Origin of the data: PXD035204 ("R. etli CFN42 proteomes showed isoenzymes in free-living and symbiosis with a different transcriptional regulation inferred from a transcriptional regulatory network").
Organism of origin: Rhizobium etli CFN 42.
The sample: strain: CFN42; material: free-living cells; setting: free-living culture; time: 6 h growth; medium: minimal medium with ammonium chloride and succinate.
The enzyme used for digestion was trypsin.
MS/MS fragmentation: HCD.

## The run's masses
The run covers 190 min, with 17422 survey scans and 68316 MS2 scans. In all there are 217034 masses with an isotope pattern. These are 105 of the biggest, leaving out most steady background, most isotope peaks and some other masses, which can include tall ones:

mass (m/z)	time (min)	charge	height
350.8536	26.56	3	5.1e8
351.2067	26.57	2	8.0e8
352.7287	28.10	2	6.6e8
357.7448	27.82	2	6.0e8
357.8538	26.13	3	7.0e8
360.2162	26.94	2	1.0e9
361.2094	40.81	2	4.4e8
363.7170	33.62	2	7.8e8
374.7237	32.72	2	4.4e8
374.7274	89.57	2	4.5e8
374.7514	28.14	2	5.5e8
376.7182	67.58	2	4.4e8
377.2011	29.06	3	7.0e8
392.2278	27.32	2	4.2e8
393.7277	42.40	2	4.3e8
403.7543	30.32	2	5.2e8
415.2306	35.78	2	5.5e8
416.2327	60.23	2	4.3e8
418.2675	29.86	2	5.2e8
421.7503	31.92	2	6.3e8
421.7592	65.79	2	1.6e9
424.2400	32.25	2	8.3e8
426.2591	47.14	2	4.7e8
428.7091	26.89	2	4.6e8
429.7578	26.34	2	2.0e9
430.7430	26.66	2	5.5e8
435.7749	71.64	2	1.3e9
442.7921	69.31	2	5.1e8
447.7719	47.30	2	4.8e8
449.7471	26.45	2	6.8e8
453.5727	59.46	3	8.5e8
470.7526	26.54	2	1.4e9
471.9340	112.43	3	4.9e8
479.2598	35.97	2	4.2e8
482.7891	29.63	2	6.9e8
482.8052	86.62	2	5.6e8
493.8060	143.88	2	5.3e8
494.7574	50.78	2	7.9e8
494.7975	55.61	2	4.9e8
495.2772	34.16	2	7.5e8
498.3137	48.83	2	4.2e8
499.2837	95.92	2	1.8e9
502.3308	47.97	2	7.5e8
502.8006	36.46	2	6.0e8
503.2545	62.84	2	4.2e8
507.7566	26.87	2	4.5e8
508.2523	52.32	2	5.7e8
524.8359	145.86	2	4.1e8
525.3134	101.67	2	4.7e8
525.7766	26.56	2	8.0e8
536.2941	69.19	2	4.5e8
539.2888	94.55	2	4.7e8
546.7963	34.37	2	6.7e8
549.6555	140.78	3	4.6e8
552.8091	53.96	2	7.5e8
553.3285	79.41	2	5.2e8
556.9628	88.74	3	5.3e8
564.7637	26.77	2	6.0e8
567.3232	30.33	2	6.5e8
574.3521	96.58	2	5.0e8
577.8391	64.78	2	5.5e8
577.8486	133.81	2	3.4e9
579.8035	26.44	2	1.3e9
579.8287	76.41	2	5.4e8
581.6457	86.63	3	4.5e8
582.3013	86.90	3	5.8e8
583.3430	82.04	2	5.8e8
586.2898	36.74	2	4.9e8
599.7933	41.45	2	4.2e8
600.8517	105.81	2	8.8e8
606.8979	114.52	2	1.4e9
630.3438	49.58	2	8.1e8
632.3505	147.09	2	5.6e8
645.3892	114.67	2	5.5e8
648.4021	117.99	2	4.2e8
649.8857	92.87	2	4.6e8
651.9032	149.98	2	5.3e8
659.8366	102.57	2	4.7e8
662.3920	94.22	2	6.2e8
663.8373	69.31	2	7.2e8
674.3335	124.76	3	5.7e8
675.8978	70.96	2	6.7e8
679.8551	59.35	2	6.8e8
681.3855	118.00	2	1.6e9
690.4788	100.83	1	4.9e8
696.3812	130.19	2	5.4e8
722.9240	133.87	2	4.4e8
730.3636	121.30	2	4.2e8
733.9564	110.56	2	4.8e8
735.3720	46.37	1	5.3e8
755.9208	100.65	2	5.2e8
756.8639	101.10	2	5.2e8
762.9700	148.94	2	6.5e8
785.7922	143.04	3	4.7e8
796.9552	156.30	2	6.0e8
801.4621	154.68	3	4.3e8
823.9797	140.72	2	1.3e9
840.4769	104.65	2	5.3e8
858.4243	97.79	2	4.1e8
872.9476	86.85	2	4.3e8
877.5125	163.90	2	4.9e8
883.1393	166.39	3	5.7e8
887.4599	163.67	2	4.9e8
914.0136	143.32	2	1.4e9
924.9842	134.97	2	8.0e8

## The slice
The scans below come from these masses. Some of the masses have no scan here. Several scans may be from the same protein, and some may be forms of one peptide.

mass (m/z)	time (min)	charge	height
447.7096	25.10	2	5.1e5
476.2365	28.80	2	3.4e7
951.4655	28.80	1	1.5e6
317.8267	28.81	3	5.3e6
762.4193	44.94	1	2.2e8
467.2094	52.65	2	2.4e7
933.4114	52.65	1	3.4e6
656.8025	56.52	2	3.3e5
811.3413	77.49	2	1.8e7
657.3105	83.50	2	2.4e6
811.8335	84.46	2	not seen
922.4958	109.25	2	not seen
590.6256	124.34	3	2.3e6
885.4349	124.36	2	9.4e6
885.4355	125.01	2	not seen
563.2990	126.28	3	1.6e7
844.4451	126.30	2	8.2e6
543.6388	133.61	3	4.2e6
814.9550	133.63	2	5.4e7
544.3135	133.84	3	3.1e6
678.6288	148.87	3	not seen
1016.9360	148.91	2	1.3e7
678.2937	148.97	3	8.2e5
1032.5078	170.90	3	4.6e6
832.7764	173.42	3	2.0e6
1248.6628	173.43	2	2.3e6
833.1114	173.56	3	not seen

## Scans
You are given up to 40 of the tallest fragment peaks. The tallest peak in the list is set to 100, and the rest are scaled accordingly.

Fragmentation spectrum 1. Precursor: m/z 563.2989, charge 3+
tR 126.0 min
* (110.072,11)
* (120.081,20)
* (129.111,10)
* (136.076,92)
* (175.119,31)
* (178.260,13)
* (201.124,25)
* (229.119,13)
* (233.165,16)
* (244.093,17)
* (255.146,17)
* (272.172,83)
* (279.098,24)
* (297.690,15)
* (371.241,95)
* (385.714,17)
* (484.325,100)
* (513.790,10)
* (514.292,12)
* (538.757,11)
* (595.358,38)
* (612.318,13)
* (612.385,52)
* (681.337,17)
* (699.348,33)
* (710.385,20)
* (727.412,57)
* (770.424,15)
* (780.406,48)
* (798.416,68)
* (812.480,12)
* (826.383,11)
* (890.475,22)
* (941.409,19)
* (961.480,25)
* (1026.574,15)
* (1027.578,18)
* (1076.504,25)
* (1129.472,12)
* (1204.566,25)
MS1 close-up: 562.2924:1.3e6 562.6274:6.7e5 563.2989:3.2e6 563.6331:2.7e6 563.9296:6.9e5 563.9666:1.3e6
Assignment: LFVHDSVYDQLVPR (confidence 0.99)
Source protein: aldehyde dehydrogenase (NAD(+)) (RHE_CH04055, Q2K2Y7)
Peak identities: 175.119 is y1 | 272.172 is y2 | 371.241 is y3 | 484.325 is y4 | 612.385 is y5 | 727.412 is y6 | 890.475 is y7 | 612.318 is b5 | 699.348 is b6 | 798.416 is b7 | 961.480 is b8 | 1076.504 is b9 | 538.757 is b9^2 | 1204.566 is b10 | 255.146 is y2-NH3 | 595.358 is y5-NH3 | 710.385 is y6-NH3 | 681.337 is b6-H2O | 780.406 is b7-H2O | 233.165 is a2 | 770.424 is a7 | 244.093 is internal DQ | 279.098 is internal YD | 110.072 is imm(H) | 120.081 is imm(F) | 136.076 is imm(Y)

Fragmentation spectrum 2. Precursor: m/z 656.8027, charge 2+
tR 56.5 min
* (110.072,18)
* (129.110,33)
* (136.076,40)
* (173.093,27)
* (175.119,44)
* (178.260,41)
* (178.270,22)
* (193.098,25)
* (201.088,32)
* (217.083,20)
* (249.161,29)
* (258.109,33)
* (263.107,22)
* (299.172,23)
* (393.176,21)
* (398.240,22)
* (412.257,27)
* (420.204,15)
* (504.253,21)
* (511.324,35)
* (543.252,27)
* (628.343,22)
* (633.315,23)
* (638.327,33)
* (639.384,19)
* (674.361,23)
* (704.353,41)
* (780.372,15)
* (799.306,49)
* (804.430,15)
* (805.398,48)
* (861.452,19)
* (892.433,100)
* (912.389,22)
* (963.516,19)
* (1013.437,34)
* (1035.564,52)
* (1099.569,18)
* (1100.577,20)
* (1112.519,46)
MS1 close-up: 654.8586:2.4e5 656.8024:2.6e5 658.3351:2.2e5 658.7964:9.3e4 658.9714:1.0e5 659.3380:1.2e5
Assignment: AEGYSTANVNMR (confidence 0.99)
Source protein: Hypothetical conserved protein (RHE_CH00147, Q2KDW4)
Peak identities: 175.119 is y1 | 420.204 is y3 | 633.315 is y5 | 704.353 is y6 | 805.398 is y7 | 892.433 is y8 | 1112.519 is y10 | 201.088 is b2 | 258.109 is b3 | 173.093 is a2 | 136.076 is imm(Y)

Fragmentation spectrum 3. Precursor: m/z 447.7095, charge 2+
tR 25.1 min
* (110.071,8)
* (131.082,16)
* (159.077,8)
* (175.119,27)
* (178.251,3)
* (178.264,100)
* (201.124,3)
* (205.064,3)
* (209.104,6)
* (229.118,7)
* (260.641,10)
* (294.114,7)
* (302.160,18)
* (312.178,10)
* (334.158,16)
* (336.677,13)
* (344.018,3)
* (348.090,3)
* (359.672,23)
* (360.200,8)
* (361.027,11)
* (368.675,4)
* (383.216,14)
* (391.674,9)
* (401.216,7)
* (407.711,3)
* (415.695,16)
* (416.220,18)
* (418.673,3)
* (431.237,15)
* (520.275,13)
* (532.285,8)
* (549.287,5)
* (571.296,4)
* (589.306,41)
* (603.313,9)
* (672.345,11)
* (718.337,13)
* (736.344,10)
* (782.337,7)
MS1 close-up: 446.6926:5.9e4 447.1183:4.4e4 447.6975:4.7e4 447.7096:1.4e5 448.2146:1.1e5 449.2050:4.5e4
Assignment: SAM(ox)GTAGQR (confidence 0.99)
Source protein: aldehyde dehydrogenase (NAD(+)) (RHE_CH04055, Q2K2Y7)
Peak identities: 175.119 is y1 | 360.200 is y3 | 431.237 is y4 | 532.285 is y5 | 589.306 is y6 | 736.344 is y7 | 368.675 is y7^2 | 159.077 is b2 | 571.296 is y6-H2O | 672.345 is y7-CH4SO | 718.337 is y7-H2O | 336.677 is y7-CH4SO^2 | 359.672 is y7-H2O^2 | 131.082 is a2

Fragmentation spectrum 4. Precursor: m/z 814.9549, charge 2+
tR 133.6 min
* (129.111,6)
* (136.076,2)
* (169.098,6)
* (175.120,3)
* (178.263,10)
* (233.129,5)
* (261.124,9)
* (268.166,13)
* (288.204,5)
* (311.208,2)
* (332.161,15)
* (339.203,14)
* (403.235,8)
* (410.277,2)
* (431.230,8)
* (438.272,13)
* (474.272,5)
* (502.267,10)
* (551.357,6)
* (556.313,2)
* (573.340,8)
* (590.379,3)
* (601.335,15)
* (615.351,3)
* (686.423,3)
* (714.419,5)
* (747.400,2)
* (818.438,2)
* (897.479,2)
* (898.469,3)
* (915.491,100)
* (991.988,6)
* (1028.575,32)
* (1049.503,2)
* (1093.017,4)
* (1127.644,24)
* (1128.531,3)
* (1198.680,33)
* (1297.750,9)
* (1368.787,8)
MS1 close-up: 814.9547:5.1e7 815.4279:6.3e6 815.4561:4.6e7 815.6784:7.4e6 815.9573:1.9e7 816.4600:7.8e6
Assignment: YPAVAVIPAGSSVEIR (confidence 0.99)
Source protein: Hypothetical conserved protein (RHE_CH00147, Q2KDW4)
Peak identities: 175.120 is y1 | 288.204 is y2 | 747.400 is y7 | 818.438 is y8 | 915.491 is y9 | 1028.575 is y10 | 1127.644 is y11 | 1198.680 is y12 | 1297.750 is y13 | 1368.787 is y14 | 261.124 is b2 | 332.161 is b3 | 431.230 is b4 | 502.267 is b5 | 601.335 is b6 | 714.419 is b7 | 897.479 is y9-H2O | 898.469 is y9-NH3 | 233.129 is a2 | 403.235 is a4 | 474.272 is a5 | 573.340 is a6 | 686.423 is a7 | 169.098 is internal PA | 268.166 is internal PAV | 339.203 is internal PAVA | 438.272 is internal PAVAV | 551.357 is internal PAVAVI | 136.076 is imm(Y)

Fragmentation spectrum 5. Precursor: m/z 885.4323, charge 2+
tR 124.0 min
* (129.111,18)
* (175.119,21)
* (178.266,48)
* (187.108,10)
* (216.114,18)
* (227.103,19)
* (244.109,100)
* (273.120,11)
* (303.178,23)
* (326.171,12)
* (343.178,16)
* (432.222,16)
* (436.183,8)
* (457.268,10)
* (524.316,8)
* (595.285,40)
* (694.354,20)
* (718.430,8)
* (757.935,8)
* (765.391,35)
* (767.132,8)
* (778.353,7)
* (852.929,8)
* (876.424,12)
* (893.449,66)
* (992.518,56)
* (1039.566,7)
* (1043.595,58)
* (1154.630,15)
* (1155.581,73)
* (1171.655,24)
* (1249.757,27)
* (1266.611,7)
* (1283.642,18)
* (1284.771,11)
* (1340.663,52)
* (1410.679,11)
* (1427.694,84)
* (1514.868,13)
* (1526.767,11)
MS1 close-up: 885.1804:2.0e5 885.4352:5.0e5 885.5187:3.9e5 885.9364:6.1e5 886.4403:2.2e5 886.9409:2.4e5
Assignment: GWVSGQYVQAVYEQR (confidence 0.99)
Source protein: Hypothetical conserved protein (RHE_CH00147, Q2KDW4)
Peak identities: 175.119 is y1 | 303.178 is y2 | 432.222 is y3 | 595.285 is y4 | 694.354 is y5 | 765.391 is y6 | 893.449 is y7 | 992.518 is y8 | 1155.581 is y9 | 1283.642 is y10 | 1340.663 is y11 | 1427.694 is y12 | 1526.767 is y13 | 244.109 is b2 | 343.178 is b3 | 778.353 is b7 | 1266.611 is y10-NH3 | 1410.679 is y12-NH3 | 216.114 is a2 | 876.424 is p-H2O^2 | 187.108 is internal VS | 273.120 is internal SGQ | 436.183 is internal SGQY

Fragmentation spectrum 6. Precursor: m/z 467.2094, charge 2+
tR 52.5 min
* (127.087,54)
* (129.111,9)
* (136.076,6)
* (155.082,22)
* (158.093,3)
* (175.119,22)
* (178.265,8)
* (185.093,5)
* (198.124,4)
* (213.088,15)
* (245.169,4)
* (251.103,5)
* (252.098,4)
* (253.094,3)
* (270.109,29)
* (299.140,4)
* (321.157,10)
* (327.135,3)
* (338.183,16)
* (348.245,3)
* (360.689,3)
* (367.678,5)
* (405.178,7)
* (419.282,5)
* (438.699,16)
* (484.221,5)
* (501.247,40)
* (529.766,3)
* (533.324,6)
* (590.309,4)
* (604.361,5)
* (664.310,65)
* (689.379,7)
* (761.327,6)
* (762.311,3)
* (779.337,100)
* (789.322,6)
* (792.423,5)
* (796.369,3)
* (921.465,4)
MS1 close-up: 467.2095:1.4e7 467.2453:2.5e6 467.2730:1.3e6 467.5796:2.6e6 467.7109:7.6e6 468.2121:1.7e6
Assignment: GPDYYYR (confidence 0.99)
Source protein: Hypothetical conserved protein (RHE_CH00147, Q2KDW4)
Peak identities: 175.119 is y1 | 338.183 is y2 | 501.247 is y3 | 664.310 is y4 | 779.337 is y5 | 438.699 is y6^2 | 155.082 is b2 | 270.109 is b3 | 158.093 is y1-NH3 | 321.157 is y2-NH3 | 484.221 is y3-NH3 | 761.327 is y5-H2O | 762.311 is y5-NH3 | 252.098 is b3-H2O | 127.087 is a2 | 185.093 is internal PD-CO | 213.088 is internal PD | 299.140 is internal YY-CO | 327.135 is internal YY | 136.076 is imm(Y)

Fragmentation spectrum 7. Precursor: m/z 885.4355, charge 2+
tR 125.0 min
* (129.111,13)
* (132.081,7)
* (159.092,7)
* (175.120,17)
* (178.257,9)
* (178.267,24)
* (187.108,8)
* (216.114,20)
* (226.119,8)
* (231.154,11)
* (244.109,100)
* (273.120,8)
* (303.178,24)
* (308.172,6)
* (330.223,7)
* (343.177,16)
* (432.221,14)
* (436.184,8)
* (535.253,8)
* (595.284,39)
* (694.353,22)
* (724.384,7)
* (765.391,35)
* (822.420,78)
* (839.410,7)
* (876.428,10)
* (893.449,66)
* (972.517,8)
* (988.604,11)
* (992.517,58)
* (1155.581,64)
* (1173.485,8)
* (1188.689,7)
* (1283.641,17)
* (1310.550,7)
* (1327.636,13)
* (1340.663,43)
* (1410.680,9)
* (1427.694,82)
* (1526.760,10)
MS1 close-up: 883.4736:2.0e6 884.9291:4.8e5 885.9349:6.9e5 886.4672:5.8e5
The same precursor as scan 5. Recurring here: that scan's y6, y7, y8, y9, y10, y11, y12 and y13.
Assignment: GWVSGQYVQAVYEQR (confidence 0.99)
Source protein: Hypothetical conserved protein (RHE_CH00147, Q2KDW4)
Peak identities: 175.120 is y1 | 303.178 is y2 | 432.221 is y3 | 595.284 is y4 | 694.353 is y5 | 765.391 is y6 | 893.449 is y7 | 992.517 is y8 | 1155.581 is y9 | 1283.641 is y10 | 1340.663 is y11 | 1427.694 is y12 | 1526.760 is y13 | 244.109 is b2 | 343.177 is b3 | 1410.680 is y12-NH3 | 216.114 is a2 | 876.428 is p-H2O^2 | 187.108 is internal VS | 273.120 is internal SGQ | 436.184 is internal SGQY | 159.092 is imm(W)

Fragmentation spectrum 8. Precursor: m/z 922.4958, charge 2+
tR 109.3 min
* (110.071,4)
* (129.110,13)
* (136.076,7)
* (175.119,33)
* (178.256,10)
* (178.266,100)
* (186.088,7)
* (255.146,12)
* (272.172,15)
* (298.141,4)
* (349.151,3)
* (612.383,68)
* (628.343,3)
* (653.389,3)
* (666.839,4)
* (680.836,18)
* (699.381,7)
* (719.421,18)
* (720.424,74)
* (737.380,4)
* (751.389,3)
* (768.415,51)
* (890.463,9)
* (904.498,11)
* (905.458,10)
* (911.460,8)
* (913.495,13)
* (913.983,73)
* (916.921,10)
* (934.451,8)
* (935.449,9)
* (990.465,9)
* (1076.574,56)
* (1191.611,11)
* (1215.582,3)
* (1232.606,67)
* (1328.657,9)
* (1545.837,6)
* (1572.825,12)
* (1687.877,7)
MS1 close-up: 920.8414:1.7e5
Relative to scan 1, this peptide measures about 156.10 Da heavier. Recurring here: that scan's y1, y2 and y5. Shifted by that mass: scan 1's b5 to 768.415 (b6 here), b9 to 1232.606 (b10 here).
Assignment: RLFVHDSVYDQLVPR (confidence 0.99)
Source protein: aldehyde dehydrogenase (NAD(+)) (RHE_CH04055, Q2K2Y7)
Peak identities: 175.119 is y1 | 272.172 is y2 | 612.383 is y5 | 1076.574 is y9 | 1191.611 is y10 | 1328.657 is y11 | 1687.877 is y14 | 653.389 is b5 | 768.415 is b6 | 1232.606 is b10 | 680.836 is b11^2 | 737.380 is b12^2 | 1572.825 is b13 | 255.146 is y2-NH3 | 751.389 is b6-NH3 | 1215.582 is b10-NH3 | 913.495 is p-H2O^2 | 913.983 is p-NH3^2 | 110.071 is imm(H) | 136.076 is imm(Y)

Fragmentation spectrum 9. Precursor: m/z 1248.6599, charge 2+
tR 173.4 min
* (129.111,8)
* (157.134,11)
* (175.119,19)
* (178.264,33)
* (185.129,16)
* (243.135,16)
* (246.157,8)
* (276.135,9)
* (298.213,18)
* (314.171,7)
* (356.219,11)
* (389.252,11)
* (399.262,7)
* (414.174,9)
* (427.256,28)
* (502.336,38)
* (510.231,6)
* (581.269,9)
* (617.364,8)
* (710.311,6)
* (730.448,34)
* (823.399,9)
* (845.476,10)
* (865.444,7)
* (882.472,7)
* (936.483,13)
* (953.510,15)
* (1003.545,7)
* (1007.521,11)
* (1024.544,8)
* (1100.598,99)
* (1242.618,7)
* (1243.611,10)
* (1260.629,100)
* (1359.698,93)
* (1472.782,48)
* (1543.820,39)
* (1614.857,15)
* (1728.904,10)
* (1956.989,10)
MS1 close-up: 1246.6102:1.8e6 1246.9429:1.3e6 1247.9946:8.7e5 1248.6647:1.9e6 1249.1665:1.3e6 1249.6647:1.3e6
Assignment: AILELGGNNAAIVC(cam)PSADLDLTLR (confidence 0.99)
Source protein: aldehyde dehydrogenase (NAD(+)) (RHE_CH04055, Q2K2Y7)
Peak identities: 175.119 is y1 | 389.252 is y3 | 502.336 is y4 | 617.364 is y5 | 730.448 is y6 | 845.476 is y7 | 1003.545 is y9 | 1100.598 is y10 | 1260.629 is y11 | 1359.698 is y12 | 1472.782 is y13 | 1543.820 is y14 | 1614.857 is y15 | 1728.904 is y16 | 1956.989 is y19 | 185.129 is b2 | 298.213 is b3 | 427.256 is b4 | 882.472 is b9 | 953.510 is b10 | 1024.544 is b11 | 1242.618 is y11-H2O | 1243.611 is y11-NH3 | 865.444 is b9-NH3 | 936.483 is b10-NH3 | 1007.521 is b11-NH3 | 157.134 is a2 | 399.262 is a4 | 243.135 is internal LE | 356.219 is internal ILE

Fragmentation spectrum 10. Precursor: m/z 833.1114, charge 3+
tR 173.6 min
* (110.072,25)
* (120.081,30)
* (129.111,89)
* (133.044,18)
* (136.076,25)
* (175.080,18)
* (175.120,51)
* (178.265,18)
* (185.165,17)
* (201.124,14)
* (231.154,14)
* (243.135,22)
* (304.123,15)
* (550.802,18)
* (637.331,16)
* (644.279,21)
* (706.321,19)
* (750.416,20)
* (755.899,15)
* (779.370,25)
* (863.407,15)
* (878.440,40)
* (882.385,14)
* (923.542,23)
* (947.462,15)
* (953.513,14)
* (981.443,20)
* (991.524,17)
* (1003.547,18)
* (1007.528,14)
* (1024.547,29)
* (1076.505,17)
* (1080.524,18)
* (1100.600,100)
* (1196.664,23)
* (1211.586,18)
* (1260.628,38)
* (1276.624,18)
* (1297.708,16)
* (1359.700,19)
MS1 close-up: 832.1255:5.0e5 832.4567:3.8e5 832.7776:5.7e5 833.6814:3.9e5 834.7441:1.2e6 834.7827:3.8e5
Assignment: AILELGGNNAAIVC(cam)PSADLDLTLR isolated at M+1 (confidence 0.90)
Source protein: aldehyde dehydrogenase (NAD(+)) (RHE_CH04055, Q2K2Y7)
Peak identities: 175.120 is y1 | 1003.547 is y9 | 1100.600 is y10 | 550.802 is y10^2 | 1260.628 is y11 | 1359.700 is y12 | 953.513 is b10 | 1024.547 is b11 | 750.416 is b8-H2O | 1007.528 is b11-NH3 | 133.044 is imm(C(cam))

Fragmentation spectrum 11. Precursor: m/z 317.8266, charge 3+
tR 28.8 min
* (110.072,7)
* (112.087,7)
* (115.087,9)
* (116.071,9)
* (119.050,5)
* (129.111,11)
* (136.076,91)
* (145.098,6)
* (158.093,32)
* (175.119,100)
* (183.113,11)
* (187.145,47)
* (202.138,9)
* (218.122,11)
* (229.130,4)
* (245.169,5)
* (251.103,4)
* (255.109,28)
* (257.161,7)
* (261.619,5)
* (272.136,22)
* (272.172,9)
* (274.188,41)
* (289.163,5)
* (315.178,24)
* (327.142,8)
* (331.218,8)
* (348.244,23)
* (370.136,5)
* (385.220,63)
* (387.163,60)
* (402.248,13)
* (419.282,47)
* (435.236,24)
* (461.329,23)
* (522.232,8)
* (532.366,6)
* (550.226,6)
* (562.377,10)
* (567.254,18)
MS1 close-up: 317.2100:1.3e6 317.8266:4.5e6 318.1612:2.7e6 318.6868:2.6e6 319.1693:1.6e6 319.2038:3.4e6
Assignment: DRDYQVR (confidence 0.98)
Source protein: Hypothetical conserved protein (RHE_CH00147, Q2KDW4)
Peak identities: 175.119 is y1 | 274.188 is y2 | 402.248 is y3 | 272.136 is b2 | 387.163 is b3 | 550.226 is b4 | 158.093 is y1-NH3 | 257.161 is y2-NH3 | 385.220 is y3-NH3 | 255.109 is b2-NH3 | 370.136 is b3-NH3 | 522.232 is a4 | 112.087 is imm(R-NH3) | 136.076 is imm(Y)

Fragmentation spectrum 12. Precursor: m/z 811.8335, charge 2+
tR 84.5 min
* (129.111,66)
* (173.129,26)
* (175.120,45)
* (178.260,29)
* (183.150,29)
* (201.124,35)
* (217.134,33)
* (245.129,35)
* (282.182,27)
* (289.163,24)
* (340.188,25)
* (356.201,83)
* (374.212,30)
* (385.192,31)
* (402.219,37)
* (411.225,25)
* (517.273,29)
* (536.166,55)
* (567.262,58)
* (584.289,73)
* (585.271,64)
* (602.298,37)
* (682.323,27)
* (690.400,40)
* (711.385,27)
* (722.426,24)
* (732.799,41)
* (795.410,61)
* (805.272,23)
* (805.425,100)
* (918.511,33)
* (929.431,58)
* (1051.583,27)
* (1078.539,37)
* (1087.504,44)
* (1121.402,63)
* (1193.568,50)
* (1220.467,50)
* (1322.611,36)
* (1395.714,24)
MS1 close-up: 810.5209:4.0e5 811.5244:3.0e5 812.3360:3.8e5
Assignment: unidentified

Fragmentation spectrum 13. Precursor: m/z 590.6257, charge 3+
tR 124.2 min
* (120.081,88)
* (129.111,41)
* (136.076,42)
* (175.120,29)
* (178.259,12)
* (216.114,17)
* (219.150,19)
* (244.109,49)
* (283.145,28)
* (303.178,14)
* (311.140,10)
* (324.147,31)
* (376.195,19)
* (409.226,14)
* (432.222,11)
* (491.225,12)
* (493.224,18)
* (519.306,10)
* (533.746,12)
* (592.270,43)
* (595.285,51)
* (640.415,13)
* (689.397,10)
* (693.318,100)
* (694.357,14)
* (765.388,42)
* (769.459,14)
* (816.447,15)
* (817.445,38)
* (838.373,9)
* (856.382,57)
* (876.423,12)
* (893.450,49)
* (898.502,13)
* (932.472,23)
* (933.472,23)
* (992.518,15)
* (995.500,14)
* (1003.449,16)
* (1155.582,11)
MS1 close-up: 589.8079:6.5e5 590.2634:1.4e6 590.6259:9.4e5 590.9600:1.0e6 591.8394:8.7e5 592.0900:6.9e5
Same neutral mass as scan 7, at another charge. Shared peaks include scan 7's y2, y3, y4, y5, y6, y7, y8 and y9.
Assignment: GWVSGQYVQAVYEQR (confidence 0.99)
Source protein: Hypothetical conserved protein (RHE_CH00147, Q2KDW4)
Peak identities: 175.120 is y1 | 303.178 is y2 | 432.222 is y3 | 595.285 is y4 | 694.357 is y5 | 765.388 is y6 | 893.450 is y7 | 992.518 is y8 | 1155.582 is y9 | 244.109 is b2 | 876.423 is y7-NH3 | 216.114 is a2 | 136.076 is imm(Y)

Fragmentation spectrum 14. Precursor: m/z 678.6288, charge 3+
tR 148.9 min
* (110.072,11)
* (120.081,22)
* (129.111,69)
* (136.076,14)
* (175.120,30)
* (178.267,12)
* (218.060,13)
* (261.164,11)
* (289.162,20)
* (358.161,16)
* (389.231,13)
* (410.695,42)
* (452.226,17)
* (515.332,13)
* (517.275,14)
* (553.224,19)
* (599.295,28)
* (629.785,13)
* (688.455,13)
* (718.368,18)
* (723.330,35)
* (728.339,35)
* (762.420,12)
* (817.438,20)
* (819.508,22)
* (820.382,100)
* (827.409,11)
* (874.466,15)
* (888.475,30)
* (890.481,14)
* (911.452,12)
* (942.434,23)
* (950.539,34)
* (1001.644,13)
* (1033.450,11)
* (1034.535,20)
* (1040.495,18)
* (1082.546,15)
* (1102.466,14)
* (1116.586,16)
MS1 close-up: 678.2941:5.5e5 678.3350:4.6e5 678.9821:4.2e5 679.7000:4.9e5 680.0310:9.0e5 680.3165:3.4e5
Assignment: GC(cam)LSNVNWC(cam)DVEFYGGR isolated at M+1 (confidence 0.99)
Source protein: Hypothetical conserved protein (RHE_CH00147, Q2KDW4)
Peak identities: 175.120 is y1 | 289.162 is y3 | 452.226 is y4 | 599.295 is y5 | 728.339 is y6 | 827.409 is y7 | 942.434 is y8 | 1102.466 is y9 | 218.060 is b2 | 120.081 is imm(F) | 136.076 is imm(Y)

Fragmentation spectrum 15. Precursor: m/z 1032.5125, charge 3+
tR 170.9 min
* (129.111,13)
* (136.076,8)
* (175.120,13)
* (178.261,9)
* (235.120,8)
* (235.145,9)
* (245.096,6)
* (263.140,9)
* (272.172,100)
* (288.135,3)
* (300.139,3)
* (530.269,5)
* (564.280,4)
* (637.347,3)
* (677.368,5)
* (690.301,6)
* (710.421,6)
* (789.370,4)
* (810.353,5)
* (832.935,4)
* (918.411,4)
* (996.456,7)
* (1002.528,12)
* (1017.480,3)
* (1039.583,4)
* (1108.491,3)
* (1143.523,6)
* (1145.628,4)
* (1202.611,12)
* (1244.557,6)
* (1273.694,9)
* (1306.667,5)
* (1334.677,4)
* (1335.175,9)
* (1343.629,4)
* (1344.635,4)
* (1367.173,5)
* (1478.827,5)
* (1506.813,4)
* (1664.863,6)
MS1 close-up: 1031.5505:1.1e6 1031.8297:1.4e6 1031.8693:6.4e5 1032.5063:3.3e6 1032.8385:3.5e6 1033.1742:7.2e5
Assignment: VYVGPEYYRPLGIPM(ox)VTFSVGNYWDR isolated at M+1 (confidence 0.50) / VYVGPQ(deam)YYRPLGIPM(ox)VTFSVGNYWDR isolated at M+1 (confidence 0.35) / something unlisted (confidence 0.15)
Peak identities under the best match: 175.120 is y1 | 810.353 is y6 | 996.456 is y8 | 1143.523 is y9 | 1343.629 is y11 | 1367.173 is y23^2 | 263.140 is b2 | 564.280 is b9^2 | 235.145 is a2 | 136.076 is imm(Y) | 1344.635 is y11 13C

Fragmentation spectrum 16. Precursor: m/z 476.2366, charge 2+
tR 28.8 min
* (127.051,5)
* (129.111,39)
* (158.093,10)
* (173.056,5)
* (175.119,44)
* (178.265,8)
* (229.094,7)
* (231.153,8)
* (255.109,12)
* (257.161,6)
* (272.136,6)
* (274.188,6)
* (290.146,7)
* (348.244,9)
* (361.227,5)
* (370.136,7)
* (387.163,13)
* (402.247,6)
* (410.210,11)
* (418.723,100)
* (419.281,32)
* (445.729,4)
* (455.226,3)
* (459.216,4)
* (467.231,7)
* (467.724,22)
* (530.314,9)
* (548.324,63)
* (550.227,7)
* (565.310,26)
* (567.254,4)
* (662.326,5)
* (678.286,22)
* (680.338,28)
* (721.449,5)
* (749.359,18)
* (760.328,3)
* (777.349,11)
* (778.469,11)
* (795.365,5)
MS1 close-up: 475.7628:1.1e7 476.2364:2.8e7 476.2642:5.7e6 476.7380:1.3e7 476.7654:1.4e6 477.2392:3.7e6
Same neutral mass as scan 11, at another charge and at about the same time. Shared peaks include scan 11's b2, b3, b4, y1, y2 and y3.
Assignment: DRDYQVR (confidence 0.99)
Source protein: Hypothetical conserved protein (RHE_CH00147, Q2KDW4)
Peak identities: 175.119 is y1 | 274.188 is y2 | 402.247 is y3 | 565.310 is y4 | 680.338 is y5 | 418.723 is y6^2 | 272.136 is b2 | 387.163 is b3 | 550.227 is b4 | 678.286 is b5 | 777.349 is b6 | 158.093 is y1-NH3 | 257.161 is y2-NH3 | 662.326 is y5-H2O | 410.210 is y6-NH3^2 | 255.109 is b2-NH3 | 370.136 is b3-NH3 | 760.328 is b6-NH3 | 749.359 is a6 | 467.231 is p-H2O^2 | 467.724 is p-NH3^2

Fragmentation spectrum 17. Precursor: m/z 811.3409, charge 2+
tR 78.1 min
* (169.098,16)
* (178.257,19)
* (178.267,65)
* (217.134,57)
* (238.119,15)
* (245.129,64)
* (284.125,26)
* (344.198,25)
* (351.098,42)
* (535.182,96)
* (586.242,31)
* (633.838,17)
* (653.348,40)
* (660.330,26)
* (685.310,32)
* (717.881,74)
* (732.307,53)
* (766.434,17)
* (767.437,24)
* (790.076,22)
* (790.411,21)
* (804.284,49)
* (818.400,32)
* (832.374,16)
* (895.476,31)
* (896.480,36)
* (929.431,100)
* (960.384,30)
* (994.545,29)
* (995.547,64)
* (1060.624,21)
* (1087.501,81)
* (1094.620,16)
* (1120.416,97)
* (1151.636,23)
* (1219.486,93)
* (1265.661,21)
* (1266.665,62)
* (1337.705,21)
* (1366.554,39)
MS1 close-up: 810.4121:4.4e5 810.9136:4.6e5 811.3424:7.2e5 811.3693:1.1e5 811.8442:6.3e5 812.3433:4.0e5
Assignment: ASPFVC(cam)RPGDPSC(cam)GD (confidence 0.99)
Source protein: Hypothetical conserved protein (RHE_CH00147, Q2KDW4)
Peak identities: 351.098 is y3 | 535.182 is y5 | 804.284 is y8 | 960.384 is y9 | 1120.416 is y10 | 1219.486 is y11 | 1366.554 is y12 | 732.307 is y13^2 | 818.400 is b7 | 1087.501 is b10 | 238.119 is b3-H2O | 344.198 is internal PFV | 660.330 is internal PFVC(cam)R

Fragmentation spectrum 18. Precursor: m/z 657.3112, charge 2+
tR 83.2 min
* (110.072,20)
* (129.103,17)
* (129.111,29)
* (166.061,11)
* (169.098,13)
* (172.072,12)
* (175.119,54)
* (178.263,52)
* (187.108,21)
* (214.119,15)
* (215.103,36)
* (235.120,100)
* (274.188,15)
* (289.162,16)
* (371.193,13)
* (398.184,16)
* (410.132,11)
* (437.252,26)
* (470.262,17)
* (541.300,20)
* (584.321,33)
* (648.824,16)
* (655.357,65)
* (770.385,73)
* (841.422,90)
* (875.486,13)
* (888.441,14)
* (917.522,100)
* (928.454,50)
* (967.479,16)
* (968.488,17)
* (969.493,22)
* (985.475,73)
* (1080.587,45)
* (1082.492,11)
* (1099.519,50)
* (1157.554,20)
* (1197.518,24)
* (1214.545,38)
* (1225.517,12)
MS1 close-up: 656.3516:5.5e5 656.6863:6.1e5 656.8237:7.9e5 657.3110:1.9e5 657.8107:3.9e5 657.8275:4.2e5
Assignment: VDNGSADAFYVR (confidence 0.99)
Source protein: aldehyde dehydrogenase (NAD(+)) (RHE_CH04055, Q2K2Y7)
Peak identities: 175.119 is y1 | 274.188 is y2 | 437.252 is y3 | 584.321 is y4 | 655.357 is y5 | 770.385 is y6 | 841.422 is y7 | 928.454 is y8 | 985.475 is y9 | 1099.519 is y10 | 1214.545 is y11 | 215.103 is b2 | 1082.492 is y10-NH3 | 1197.518 is y11-NH3 | 187.108 is a2 | 172.072 is internal NG

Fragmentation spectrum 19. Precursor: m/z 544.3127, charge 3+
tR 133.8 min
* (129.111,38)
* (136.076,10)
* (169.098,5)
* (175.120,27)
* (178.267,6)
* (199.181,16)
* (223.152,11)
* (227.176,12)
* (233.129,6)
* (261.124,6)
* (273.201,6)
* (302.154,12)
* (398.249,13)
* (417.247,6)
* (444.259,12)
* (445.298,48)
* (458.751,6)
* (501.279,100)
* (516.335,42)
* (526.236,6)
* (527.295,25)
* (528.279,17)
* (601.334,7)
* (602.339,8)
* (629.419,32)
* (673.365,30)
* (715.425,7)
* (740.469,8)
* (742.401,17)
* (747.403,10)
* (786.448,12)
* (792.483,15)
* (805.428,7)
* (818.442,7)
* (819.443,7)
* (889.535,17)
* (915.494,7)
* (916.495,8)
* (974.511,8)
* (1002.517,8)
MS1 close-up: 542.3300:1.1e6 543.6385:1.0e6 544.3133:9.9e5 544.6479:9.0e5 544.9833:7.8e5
Assignment: YPAVAVIPAGSSVEIR isolated at M+2 (confidence 0.85) / something unlisted (confidence 0.15)
Source protein: Hypothetical conserved protein (RHE_CH00147, Q2KDW4)
Peak identities: 175.120 is y1 | 417.247 is y3 | 747.403 is y7 | 818.442 is y8 | 915.494 is y9 | 261.124 is b2 | 601.334 is b6 | 233.129 is a2 | 136.076 is imm(Y) | 602.339 is b6 13C | 819.443 is y8 13C | 916.495 is y9 13C

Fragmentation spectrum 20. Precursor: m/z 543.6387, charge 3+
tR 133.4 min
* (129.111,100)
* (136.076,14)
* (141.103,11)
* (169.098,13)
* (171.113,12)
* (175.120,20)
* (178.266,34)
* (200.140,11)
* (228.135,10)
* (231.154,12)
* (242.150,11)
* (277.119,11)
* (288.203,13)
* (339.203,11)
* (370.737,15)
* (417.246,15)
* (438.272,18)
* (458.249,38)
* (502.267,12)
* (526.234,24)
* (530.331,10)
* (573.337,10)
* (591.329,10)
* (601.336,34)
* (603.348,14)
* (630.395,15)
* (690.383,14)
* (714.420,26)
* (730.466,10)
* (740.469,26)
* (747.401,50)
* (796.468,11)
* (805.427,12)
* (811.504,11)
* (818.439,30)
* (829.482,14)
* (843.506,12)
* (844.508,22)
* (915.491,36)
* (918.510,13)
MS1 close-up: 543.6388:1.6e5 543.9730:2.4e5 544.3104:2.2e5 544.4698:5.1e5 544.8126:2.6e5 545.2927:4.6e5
The same neutral mass as scan 4, at another charge and at about the same time. Shared peaks include scan 4's b5, b6, b7, y1, y2, y7, y8 and y9.
Assignment: YPAVAVIPAGSSVEIR (confidence 0.99)
Source protein: Hypothetical conserved protein (RHE_CH00147, Q2KDW4)
Peak identities: 175.120 is y1 | 288.203 is y2 | 417.246 is y3 | 603.348 is y5 | 690.383 is y6 | 747.401 is y7 | 818.439 is y8 | 915.491 is y9 | 458.249 is y9^2 | 502.267 is b5 | 601.336 is b6 | 714.420 is b7 | 591.329 is y12-NH3^2 | 573.337 is a6 | 141.103 is internal PA-CO | 169.098 is internal PA | 171.113 is internal AV | 242.150 is internal AVA | 339.203 is internal PAVA | 438.272 is internal PAVAV | 136.076 is imm(Y)

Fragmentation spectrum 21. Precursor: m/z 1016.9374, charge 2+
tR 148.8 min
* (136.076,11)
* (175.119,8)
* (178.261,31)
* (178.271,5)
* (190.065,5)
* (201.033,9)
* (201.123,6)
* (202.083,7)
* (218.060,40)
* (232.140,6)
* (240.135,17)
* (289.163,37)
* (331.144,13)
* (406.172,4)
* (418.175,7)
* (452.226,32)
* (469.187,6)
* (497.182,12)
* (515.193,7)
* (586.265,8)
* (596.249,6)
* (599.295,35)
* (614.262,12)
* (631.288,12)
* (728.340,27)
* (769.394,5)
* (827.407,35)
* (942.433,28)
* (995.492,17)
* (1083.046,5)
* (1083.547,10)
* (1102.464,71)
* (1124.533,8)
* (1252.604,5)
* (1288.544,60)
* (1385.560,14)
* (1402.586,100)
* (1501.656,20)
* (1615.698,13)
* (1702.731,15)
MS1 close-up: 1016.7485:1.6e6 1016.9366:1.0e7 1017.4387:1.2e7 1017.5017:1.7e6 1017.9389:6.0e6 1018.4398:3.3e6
Assignment: GC(cam)LSNVNWC(cam)DVEFYGGR (confidence 0.99)
Source protein: Hypothetical conserved protein (RHE_CH00147, Q2KDW4)
Peak identities: 175.119 is y1 | 232.140 is y2 | 289.163 is y3 | 452.226 is y4 | 599.295 is y5 | 728.340 is y6 | 827.407 is y7 | 942.433 is y8 | 1102.464 is y9 | 1288.544 is y10 | 1402.586 is y11 | 1501.656 is y12 | 1615.698 is y13 | 1702.731 is y14 | 218.060 is b2 | 331.144 is b3 | 418.175 is b4 | 631.288 is b6 | 1385.560 is y11-NH3 | 515.193 is b5-NH3 | 614.262 is b6-NH3 | 190.065 is a2 | 201.123 is internal LS | 202.083 is internal SN | 136.076 is imm(Y)

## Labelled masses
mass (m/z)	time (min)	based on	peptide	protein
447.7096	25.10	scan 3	SAM(ox)GTAGQR	aldehyde dehydrogenase (NAD(+)) (Q2K2Y7)
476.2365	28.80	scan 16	DRDYQVR	Hypothetical conserved protein (Q2KDW4)
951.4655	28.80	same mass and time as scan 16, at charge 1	DRDYQVR	Hypothetical conserved protein (Q2KDW4)
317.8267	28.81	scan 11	DRDYQVR	Hypothetical conserved protein (Q2KDW4)
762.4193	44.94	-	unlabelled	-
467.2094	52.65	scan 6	GPDYYYR	Hypothetical conserved protein (Q2KDW4)
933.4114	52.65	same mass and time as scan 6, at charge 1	GPDYYYR	Hypothetical conserved protein (Q2KDW4)
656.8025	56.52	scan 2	AEGYSTANVNMR	Hypothetical conserved protein (Q2KDW4)
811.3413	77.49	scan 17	ASPFVC(cam)RPGDPSC(cam)GD	Hypothetical conserved protein (Q2KDW4)
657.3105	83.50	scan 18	VDNGSADAFYVR	aldehyde dehydrogenase (NAD(+)) (Q2K2Y7)
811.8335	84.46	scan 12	unlabelled	-
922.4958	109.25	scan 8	RLFVHDSVYDQLVPR	aldehyde dehydrogenase (NAD(+)) (Q2K2Y7)
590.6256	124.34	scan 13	GWVSGQYVQAVYEQR	Hypothetical conserved protein (Q2KDW4)
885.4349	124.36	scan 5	GWVSGQYVQAVYEQR	Hypothetical conserved protein (Q2KDW4)
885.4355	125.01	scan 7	GWVSGQYVQAVYEQR	Hypothetical conserved protein (Q2KDW4)
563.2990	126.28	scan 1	LFVHDSVYDQLVPR	aldehyde dehydrogenase (NAD(+)) (Q2K2Y7)
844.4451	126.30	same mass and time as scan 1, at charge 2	LFVHDSVYDQLVPR	aldehyde dehydrogenase (NAD(+)) (Q2K2Y7)
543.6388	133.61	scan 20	YPAVAVIPAGSSVEIR	Hypothetical conserved protein (Q2KDW4)
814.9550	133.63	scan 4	YPAVAVIPAGSSVEIR	Hypothetical conserved protein (Q2KDW4)
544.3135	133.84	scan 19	YPAVAVIPAGSSVEIR isolated at M+2	Hypothetical conserved protein (Q2KDW4)
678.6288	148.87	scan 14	GC(cam)LSNVNWC(cam)DVEFYGGR isolated at M+1	Hypothetical conserved protein (Q2KDW4)
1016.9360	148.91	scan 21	GC(cam)LSNVNWC(cam)DVEFYGGR	Hypothetical conserved protein (Q2KDW4)
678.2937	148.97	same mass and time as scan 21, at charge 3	GC(cam)LSNVNWC(cam)DVEFYGGR	Hypothetical conserved protein (Q2KDW4)
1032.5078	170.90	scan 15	VYVGPEYYRPLGIPM(ox)VTFSVGNYWDR isolated at M+1 (uncertain)	-
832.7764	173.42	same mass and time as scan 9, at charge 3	AILELGGNNAAIVC(cam)PSADLDLTLR	aldehyde dehydrogenase (NAD(+)) (Q2K2Y7)
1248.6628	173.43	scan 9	AILELGGNNAAIVC(cam)PSADLDLTLR	aldehyde dehydrogenase (NAD(+)) (Q2K2Y7)
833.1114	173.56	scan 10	AILELGGNNAAIVC(cam)PSADLDLTLR isolated at M+1	aldehyde dehydrogenase (NAD(+)) (Q2K2Y7)

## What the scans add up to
- Scans 1, 3, 8, 9, 10 and 18: 5 peptides of aldehyde dehydrogenase (NAD(+)) (RHE_CH04055, Q2K2Y7). These scans cover residues 263-286, 291-299, 305-319 and 371-382 of its 512 residues.
- Scans 2, 4, 5, 6, 7, 11, 13, 14, 16, 17, 19, 20 and 21: 7 peptides of Hypothetical conserved protein (RHE_CH00147, Q2KDW4). These scans cover residues 93-104, 111-158, 202-208, 223-229 and 283-297 of its 297 residues.